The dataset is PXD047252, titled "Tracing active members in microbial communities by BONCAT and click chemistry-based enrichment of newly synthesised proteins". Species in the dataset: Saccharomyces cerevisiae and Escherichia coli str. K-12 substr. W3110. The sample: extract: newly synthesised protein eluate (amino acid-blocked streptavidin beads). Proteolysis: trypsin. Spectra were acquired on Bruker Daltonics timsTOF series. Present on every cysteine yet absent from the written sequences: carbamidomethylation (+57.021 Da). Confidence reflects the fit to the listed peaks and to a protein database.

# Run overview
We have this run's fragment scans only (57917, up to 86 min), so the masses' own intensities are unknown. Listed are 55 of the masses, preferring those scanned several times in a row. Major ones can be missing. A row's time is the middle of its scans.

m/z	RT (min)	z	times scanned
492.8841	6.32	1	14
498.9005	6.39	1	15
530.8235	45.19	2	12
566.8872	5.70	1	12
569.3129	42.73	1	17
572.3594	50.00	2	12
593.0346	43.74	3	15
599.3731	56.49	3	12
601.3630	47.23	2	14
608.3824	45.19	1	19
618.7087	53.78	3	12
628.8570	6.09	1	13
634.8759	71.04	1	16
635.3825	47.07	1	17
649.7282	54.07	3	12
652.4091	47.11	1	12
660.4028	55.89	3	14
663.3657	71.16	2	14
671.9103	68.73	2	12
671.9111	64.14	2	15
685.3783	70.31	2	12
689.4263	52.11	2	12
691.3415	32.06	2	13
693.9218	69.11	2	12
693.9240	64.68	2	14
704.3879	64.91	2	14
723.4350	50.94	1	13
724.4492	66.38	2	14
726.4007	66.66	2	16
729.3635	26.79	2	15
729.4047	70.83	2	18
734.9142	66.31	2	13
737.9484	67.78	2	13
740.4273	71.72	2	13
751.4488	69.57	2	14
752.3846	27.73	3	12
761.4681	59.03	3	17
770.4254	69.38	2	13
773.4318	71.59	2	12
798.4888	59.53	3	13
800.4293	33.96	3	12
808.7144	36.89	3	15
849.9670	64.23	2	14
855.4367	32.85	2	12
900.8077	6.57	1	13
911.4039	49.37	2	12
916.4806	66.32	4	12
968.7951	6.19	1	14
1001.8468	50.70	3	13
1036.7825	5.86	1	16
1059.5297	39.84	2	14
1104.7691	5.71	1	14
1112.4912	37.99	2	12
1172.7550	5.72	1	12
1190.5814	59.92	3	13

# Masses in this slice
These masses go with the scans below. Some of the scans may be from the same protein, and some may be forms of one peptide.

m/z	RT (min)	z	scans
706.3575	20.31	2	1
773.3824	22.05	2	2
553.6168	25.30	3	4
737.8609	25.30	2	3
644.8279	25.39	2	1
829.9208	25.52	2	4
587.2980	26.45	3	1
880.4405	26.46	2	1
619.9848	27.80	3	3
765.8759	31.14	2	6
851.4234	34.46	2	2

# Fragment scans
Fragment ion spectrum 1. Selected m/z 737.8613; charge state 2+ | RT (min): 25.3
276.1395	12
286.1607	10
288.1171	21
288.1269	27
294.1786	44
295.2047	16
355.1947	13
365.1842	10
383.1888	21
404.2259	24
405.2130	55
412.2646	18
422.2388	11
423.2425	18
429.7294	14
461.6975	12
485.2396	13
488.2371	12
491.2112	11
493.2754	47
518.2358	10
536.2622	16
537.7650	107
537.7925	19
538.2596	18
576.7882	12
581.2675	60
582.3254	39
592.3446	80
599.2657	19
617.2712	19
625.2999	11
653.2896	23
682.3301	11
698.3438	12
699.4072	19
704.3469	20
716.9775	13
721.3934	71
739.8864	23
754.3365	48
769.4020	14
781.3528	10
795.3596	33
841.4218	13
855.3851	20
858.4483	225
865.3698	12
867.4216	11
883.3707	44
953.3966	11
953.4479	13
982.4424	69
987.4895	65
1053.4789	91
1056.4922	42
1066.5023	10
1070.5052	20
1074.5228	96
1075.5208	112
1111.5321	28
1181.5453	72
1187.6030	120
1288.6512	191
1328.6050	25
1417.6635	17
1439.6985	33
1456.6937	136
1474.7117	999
Matches: {"GETLSEHEVAQFK": 0.99}
What each peak is: y2 at 294.18, y3 at 422.24, y4 at 493.28, y5 at 592.34, y6 at 721.39, y7 at 858.45, y7 2+ at 429.73, y8 at 987.49, y9 at 1074.52, y9 2+ at 537.77, y10 at 1187.60, y11 at 1288.65, b3 at 288.12, b5 at 488.24, b6 at 617.27, b7 at 754.34, b8 at 883.37, b9 at 982.44, b10 at 1053.48, b11 at 1181.55, b12 at 1328.61, y3-H2O at 404.23, y3-NH3 at 405.21, y7-NH3 at 841.42, y8-H2O 2+ at 485.24, y9-H2O at 1056.49, b4-H2O at 383.19, b6-H2O at 599.27, b8-H2O at 865.37, b10-H2O 2+ at 518.24, a8 at 855.39, precursor at 1474.71, y9 isotope at 1075.52

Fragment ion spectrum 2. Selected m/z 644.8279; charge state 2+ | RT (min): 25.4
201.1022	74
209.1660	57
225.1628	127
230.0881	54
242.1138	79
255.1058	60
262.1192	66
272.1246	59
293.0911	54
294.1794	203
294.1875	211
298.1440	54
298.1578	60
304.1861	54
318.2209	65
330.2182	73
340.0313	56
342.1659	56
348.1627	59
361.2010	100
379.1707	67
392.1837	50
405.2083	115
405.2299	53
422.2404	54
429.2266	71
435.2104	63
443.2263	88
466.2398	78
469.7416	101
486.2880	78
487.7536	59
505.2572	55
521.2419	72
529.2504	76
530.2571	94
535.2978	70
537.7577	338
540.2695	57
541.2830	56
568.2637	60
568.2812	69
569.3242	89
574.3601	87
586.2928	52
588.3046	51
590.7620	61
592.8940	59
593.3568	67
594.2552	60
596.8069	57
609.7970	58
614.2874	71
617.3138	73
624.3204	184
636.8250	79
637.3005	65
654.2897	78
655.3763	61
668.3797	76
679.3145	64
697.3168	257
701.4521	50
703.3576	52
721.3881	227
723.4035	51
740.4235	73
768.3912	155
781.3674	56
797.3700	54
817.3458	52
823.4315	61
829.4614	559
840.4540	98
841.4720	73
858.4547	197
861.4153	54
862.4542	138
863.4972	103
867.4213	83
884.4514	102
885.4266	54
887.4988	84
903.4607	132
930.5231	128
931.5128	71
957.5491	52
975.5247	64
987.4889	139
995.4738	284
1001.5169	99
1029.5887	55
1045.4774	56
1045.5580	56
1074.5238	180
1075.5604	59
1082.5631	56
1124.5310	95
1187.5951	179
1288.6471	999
Compared with scan 1, the neutral mass is about 186.07 Da lighter. The peaks in common include scan 1's y2, y3, y6, y7, y8, y9, y9 2+ and y10. Shifted by that mass: scan 1's b7 to 568.28 (b5 here), b8 to 697.32 (b6 here), b10 to 867.42 (b8 here), b11 to 995.47 (b9 here).
Matches: {"TLSEHEVAQFK": 0.99}
What each peak is: y2 at 294.18, y3 at 422.24, y6 at 721.39, y6 2+ at 361.20, y7 at 858.45, y8 at 987.49, y9 at 1074.52, y9 2+ at 537.76, y10 at 1187.60, b5 at 568.28, b6 at 697.32, b8 at 867.42, b9 at 995.47, y3-NH3 at 405.21, y9-NH3 2+ at 529.25, b6-H2O at 679.31, b10-H2O at 1124.53, precursor at 1288.65

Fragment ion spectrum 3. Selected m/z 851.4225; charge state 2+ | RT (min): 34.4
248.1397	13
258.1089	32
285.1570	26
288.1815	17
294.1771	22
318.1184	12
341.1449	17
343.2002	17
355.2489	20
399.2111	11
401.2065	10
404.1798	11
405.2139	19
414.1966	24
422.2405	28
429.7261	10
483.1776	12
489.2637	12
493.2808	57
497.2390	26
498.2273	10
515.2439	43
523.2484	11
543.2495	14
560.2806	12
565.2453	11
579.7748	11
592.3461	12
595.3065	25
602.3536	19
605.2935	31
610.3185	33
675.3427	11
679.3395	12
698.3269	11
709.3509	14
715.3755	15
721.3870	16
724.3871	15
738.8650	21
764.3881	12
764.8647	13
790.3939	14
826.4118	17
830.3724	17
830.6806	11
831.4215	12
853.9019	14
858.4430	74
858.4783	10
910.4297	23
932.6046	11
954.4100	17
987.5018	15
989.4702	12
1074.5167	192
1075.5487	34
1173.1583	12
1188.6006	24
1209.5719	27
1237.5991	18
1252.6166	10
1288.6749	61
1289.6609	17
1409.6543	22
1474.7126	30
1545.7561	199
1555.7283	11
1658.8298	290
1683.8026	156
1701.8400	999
Compared with scan 1, the neutral mass is about 227.12 Da heavier. The peaks in common include that scan's y4, y5, y6, y7, y7 2+, y8, y9 and y11. Moved by the same mass: that scan's b3 to 515.24 (b5 here), b5 to 715.38 (b7 here), b9 to 1209.57 (b11 here), b12 to 1555.73 (b14 here).
Matches: {"(carb)-LAGETLSEHEVAQFK": 0.85, "another sequence or form": 0.15}
What each peak is: y2 at 294.18, y3 at 422.24, y4 at 493.28, y5 at 592.35, y6 at 721.39, y7 at 858.44, y7 2+ at 429.73, y8 at 987.50, y9 at 1074.52, y11 at 1288.67, y12 2+ at 709.35, y13 at 1474.71, y14 at 1545.76, b3 at 285.16, b4 at 414.20, b5 at 515.24, b7 at 715.38, b11 at 1209.57, b11 2+ at 605.29, b14 at 1555.73, y3-NH3 at 405.21, y14-H2O 2+ at 764.39, y14-NH3 2+ at 764.86, b5-H2O at 497.24, b6-H2O at 610.32, precursor at 1701.84, internal AGE at 258.11

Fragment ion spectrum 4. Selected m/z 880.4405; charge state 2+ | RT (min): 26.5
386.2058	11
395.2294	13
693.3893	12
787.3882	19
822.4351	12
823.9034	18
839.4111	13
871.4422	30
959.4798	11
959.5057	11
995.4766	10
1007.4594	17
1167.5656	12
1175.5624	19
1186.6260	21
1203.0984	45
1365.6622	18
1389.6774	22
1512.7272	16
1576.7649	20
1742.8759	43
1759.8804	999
Matches: {"LAGETLSEHEVAQFKT": 0.90}
What each peak is: y3 at 395.23, y6 at 693.39, y7 at 822.44, y8 at 959.51, y10 at 1175.56, y12 at 1389.68, y15 2+ at 823.90, b13 at 1365.66, b14 at 1512.73, precursor-H2O 2+ at 871.44, precursor at 1759.88

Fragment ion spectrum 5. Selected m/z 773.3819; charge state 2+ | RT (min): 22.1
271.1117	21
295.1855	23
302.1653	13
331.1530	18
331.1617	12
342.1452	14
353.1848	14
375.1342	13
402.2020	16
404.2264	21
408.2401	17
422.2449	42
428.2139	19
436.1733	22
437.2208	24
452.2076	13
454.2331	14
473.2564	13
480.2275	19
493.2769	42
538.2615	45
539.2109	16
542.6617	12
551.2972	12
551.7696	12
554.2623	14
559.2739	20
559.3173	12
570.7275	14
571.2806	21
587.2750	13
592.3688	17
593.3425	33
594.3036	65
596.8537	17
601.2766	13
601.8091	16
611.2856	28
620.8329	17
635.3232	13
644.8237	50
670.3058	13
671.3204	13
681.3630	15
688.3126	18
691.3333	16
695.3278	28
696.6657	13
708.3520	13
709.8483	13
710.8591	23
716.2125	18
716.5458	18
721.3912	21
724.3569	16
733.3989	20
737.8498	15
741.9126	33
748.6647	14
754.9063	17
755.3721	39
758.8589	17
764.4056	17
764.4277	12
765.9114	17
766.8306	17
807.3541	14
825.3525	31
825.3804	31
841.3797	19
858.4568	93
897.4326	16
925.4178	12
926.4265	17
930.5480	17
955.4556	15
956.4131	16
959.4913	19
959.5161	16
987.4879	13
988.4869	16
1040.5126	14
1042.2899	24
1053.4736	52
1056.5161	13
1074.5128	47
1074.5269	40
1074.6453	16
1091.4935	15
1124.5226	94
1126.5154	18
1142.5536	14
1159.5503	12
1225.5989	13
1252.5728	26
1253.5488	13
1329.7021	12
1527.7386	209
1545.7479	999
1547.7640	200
Compared with scan 1, this peptide measures about 71.04 Da heavier. Shared peaks include scan 1's y3, y4, y6, y7, y8 and y9. Shifted by that mass: that scan's b5 to 559.27 (b6 here), b6 to 688.31 (b7 here), b7 to 825.38 (b8 here), b9 to 1053.47 (b10 here), b10 to 1124.52 (b11 here).
Matches: {"AGETLSEHEVAQFK": 0.99}
What each peak is: y3 at 422.24, y4 at 493.28, y6 at 721.39, y7 at 858.46, y8 at 987.49, y9 at 1074.53, y10 2+ at 594.30, y11 2+ at 644.82, y13 2+ at 737.85, b6 at 559.27, b7 at 688.31, b8 at 825.38, b10 at 1053.47, b11 at 1124.52, b12 at 1252.57, y3-H2O at 404.23, y9-H2O at 1056.52, b5-H2O at 454.23, b7-H2O at 670.31, b8-H2O at 807.35, b13-H2O 2+ at 691.33, precursor at 1545.75, y8 isotope at 988.49

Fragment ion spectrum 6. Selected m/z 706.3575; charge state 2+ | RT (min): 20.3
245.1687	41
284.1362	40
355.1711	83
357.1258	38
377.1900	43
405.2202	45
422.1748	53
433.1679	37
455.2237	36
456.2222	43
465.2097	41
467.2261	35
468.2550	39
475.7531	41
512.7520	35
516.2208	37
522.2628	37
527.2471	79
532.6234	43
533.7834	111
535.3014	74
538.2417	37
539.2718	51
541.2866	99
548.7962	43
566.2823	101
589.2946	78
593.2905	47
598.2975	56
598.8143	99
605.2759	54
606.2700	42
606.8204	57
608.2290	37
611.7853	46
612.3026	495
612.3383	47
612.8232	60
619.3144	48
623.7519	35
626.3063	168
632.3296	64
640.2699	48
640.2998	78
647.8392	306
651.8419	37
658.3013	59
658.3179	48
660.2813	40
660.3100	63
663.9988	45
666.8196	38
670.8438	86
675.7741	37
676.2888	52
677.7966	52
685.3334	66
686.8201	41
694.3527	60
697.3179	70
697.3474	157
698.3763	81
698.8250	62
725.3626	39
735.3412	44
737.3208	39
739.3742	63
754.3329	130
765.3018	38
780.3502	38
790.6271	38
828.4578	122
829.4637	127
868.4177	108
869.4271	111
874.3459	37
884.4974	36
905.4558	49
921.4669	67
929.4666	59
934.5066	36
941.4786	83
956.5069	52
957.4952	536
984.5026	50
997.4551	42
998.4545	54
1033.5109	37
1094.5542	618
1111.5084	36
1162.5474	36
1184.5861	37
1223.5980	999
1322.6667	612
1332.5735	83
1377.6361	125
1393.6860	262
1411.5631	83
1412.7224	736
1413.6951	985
Matches: no peptide assigned

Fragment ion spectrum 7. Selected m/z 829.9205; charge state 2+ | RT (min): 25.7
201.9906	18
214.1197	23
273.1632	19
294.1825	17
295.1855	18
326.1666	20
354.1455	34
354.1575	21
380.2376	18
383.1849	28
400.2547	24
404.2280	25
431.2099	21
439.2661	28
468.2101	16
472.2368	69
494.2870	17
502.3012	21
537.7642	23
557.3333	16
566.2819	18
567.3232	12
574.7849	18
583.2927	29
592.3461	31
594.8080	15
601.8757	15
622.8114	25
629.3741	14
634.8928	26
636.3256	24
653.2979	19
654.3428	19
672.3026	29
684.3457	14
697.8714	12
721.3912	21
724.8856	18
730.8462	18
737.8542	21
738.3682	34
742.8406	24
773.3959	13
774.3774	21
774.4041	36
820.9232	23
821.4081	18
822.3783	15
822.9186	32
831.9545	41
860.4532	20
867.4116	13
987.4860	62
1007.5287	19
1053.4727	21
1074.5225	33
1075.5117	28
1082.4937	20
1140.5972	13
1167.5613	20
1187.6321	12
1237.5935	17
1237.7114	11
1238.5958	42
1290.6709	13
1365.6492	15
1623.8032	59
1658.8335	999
Relative to scan 3, this peptide measures about 43.00 Da lighter. Shared peaks include that scan's y2, y5, y6, y8 and y9. Moved by the same mass: that scan's b5 to 472.24.
Matches: {"LAGETLSEHEVAQFK": 0.99}
What each peak is: y2 at 294.18, y5 at 592.35, y6 at 721.39, y8 at 987.49, y9 at 1074.52, y9 2+ at 537.76, y13 2+ at 737.85, y14 2+ at 773.40, b5 at 472.24, b12 at 1237.59, b13 at 1365.65, y3-H2O at 404.23, y11-NH3 2+ at 636.33, b6-H2O at 567.32, b7-H2O at 654.34, b11-H2O 2+ at 574.78, precursor-H2O 2+ at 820.92, precursor-NH3 2+ at 821.41, precursor at 1658.83

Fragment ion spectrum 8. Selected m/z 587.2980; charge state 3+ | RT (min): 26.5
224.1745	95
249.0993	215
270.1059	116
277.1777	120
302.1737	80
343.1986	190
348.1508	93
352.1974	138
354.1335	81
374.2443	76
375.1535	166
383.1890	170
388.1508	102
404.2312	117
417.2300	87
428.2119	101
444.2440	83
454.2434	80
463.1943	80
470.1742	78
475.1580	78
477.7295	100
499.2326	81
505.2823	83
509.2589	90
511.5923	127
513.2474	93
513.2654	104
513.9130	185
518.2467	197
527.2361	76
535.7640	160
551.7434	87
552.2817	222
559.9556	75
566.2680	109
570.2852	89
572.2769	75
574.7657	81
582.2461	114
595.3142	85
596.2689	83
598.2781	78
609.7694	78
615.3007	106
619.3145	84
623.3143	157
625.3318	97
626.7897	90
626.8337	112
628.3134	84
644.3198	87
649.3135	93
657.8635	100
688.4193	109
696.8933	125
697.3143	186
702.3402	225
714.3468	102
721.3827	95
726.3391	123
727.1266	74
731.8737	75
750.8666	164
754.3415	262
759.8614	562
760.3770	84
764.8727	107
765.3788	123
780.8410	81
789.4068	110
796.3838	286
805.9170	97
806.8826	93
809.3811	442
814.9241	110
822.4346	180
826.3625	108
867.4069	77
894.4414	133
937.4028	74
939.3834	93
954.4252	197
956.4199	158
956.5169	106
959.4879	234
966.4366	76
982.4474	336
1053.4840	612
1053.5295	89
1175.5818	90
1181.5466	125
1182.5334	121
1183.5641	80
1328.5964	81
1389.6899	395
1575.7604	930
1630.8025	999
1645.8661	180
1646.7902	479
Same neutral mass as scan 4, in a different charge state and at about the same time. Shared peaks include that scan's y7, y8, y10 and y12.
Matches: {"LAGETLSEHEVAQFKT": 0.98}
What each peak is: y7 at 822.43, y8 at 959.49, y10 at 1175.58, y12 at 1389.69, y13 2+ at 759.86, y14 at 1575.76, y15 at 1646.79, b12 2+ at 619.31, y4-H2O at 505.28, y9-H2O 2+ at 535.76, y13-H2O 2+ at 750.87, internal EVAQ at 428.21

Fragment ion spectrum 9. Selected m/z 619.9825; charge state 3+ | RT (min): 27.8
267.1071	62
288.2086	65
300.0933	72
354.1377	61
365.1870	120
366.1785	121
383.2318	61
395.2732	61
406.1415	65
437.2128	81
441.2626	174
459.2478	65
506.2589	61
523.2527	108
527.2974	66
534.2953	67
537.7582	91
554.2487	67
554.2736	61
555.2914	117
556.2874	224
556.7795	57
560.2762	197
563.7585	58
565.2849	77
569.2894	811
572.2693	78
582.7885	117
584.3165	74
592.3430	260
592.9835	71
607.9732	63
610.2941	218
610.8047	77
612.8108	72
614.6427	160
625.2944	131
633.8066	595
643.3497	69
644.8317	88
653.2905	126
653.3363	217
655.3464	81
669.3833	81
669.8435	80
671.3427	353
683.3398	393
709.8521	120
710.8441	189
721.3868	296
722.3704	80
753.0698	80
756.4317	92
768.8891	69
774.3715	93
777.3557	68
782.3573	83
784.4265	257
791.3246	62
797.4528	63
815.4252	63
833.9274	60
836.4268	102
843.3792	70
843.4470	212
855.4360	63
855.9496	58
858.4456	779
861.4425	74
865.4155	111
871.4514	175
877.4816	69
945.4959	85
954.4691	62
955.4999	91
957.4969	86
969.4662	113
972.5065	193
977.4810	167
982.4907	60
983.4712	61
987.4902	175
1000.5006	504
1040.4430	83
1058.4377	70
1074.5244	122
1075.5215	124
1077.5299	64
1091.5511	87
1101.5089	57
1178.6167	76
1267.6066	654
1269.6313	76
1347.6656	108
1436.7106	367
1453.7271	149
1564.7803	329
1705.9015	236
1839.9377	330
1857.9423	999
Against scan 3, this peptide measures about 156.10 Da heavier. Shared peaks include that scan's y5, y6, y7, y8 and y9. Moved by the same mass, divided by the ion's charge: scan 3's b3 to 441.26 (b4 here), b5 to 671.34 (b6 here), b7 to 871.45 (b8 here), b11 2+ to 683.34 (b12 2+ here).
Matches: {"(carb)-RLAGETLSEHEVAQFK": 0.60, "another sequence or form": 0.40}
What each peak is: y5 at 592.34, y6 at 721.39, y7 at 858.45, y8 at 987.49, y9 at 1074.52, y9 2+ at 537.76, y11 2+ at 644.83, b4 at 441.26, b6 at 671.34, b7 at 784.43, b8 at 871.45, b9 at 1000.50, b10 2+ at 569.29, b11 2+ at 633.81, b12 2+ at 683.34, b13 at 1436.71, b14 at 1564.78, y8-H2O at 969.47, b6-H2O at 653.34, b9-H2O at 982.49, b9-NH3 at 983.47, b10-H2O 2+ at 560.28, b11-NH3 2+ at 625.29, b12-H2O at 1347.67, b13-H2O 2+ at 709.85, b14-NH3 2+ at 774.37, a6 at 643.35, a7 at 756.43, a9 at 972.51, precursor at 1857.94, internal EH at 267.11, internal SEH at 354.14, internal HEV at 366.18, internal HEVA at 437.21, y9 isotope at 1075.52

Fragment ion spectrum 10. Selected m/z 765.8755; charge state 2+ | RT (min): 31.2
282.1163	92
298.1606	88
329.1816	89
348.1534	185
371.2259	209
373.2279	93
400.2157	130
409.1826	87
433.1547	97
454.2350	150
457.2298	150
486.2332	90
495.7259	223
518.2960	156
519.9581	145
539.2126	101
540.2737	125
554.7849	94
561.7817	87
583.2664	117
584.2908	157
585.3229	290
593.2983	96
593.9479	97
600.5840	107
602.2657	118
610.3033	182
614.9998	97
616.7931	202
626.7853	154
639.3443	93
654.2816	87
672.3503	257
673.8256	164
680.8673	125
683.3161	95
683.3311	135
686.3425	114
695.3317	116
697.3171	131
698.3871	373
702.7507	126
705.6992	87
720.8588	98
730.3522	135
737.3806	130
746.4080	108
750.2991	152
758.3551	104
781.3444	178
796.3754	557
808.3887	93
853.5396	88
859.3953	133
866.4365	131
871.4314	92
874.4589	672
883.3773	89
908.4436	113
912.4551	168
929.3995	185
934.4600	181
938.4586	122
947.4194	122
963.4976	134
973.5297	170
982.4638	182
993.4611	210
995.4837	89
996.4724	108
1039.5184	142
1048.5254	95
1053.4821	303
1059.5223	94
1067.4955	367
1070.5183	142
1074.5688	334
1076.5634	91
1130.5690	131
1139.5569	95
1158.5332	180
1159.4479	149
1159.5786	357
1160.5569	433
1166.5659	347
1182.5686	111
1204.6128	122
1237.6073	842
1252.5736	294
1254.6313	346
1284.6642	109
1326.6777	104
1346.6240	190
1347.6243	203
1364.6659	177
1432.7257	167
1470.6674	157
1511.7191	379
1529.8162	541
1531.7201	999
Relative to scan 7, this peptide measures about 128.09 Da lighter. Recurring here: scan 7's b12. Shifted by that mass, divided by the ion's charge: that scan's y6 to 593.30 (y5 here), y8 to 859.40 (y7 here), y13 2+ to 673.83 (y12 2+ here).
Matches: {"LAGETLSEHEVAQF": 0.99}
What each peak is: y5 at 593.30, y6 at 730.35, y7 at 859.40, y9 at 1059.52, y10 at 1160.56, y12 at 1346.62, y12 2+ at 673.83, b6 at 585.32, b7 at 672.35, b9 at 938.46, b10 at 1067.50, b11 at 1166.57, b12 at 1237.61, b13 2+ at 683.33, y3-NH3 at 348.15, y8-NH3 at 929.40, b5-H2O at 454.24, b12-H2O 2+ at 610.30, y12 isotope at 1347.62

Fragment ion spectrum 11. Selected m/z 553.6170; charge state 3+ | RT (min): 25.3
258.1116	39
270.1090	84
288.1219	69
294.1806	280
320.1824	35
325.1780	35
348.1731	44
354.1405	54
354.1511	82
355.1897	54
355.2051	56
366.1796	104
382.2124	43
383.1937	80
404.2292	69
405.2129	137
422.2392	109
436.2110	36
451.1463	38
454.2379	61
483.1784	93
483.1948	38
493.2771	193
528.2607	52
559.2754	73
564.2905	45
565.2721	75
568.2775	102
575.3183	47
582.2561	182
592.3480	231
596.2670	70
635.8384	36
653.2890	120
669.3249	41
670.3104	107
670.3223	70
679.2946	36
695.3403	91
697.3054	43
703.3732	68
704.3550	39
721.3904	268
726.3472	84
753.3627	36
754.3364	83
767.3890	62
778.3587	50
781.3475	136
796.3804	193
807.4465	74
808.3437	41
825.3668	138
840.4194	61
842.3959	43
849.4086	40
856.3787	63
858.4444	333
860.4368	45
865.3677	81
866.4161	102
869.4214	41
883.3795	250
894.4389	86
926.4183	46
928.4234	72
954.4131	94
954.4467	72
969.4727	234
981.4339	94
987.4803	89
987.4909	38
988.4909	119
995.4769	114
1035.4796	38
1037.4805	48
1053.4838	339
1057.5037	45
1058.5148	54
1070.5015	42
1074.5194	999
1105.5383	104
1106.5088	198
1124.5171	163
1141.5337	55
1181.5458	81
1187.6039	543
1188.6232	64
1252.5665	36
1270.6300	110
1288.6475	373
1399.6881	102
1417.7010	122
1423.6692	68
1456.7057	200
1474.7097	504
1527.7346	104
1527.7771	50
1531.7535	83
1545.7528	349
The same neutral mass as scan 7, in a different charge state and at about the same time. Recurring here: scan 7's y2, y5, y6, y8 and y9.
Matches: {"LAGETLSEHEVAQFK": 0.99}
What each peak is: y2 at 294.18, y3 at 422.24, y4 at 493.28, y5 at 592.35, y6 at 721.39, y7 at 858.44, y8 at 987.49, y9 at 1074.52, y10 at 1187.60, y11 at 1288.65, y12 at 1417.70, y13 at 1474.71, y14 at 1545.75, y3-H2O at 404.23, y3-NH3 at 405.21, y5-NH3 at 575.32, y6-H2O at 703.37, y6-NH3 at 704.36, y8-H2O at 969.47, y9-NH3 at 1057.50, y11-H2O at 1270.63, y12-H2O at 1399.69, y13-H2O at 1456.71, y14-H2O at 1527.73, internal SEH at 354.14, internal HEV at 366.18, y9-NH3 isotope at 1058.51

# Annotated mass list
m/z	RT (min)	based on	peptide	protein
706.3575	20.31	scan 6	unassigned	-
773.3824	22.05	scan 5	AGETLSEHEVAQFK	uxaC
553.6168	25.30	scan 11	LAGETLSEHEVAQFK	uxaC
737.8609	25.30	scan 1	GETLSEHEVAQFK	uxaC
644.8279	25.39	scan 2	TLSEHEVAQFK	uxaC
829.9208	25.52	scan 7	LAGETLSEHEVAQFK	uxaC
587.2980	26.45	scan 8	LAGETLSEHEVAQFKT	uxaC
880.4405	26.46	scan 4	LAGETLSEHEVAQFKT	uxaC
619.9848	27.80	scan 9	(carb)-RLAGETLSEHEVAQFK (uncertain)	uxaC, if the peptide is right
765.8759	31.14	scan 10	LAGETLSEHEVAQF	uxaC
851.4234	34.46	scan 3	(carb)-LAGETLSEHEVAQFK	uxaC

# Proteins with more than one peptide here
- Scans 1, 2, 3, 4, 5, 7, 8, 10 and 11: 6 peptides of Uronate isomerase (uxaC, P0A8G3). These scans cover residues 262-277 of its 470 residues. Scan 9 may belong here too.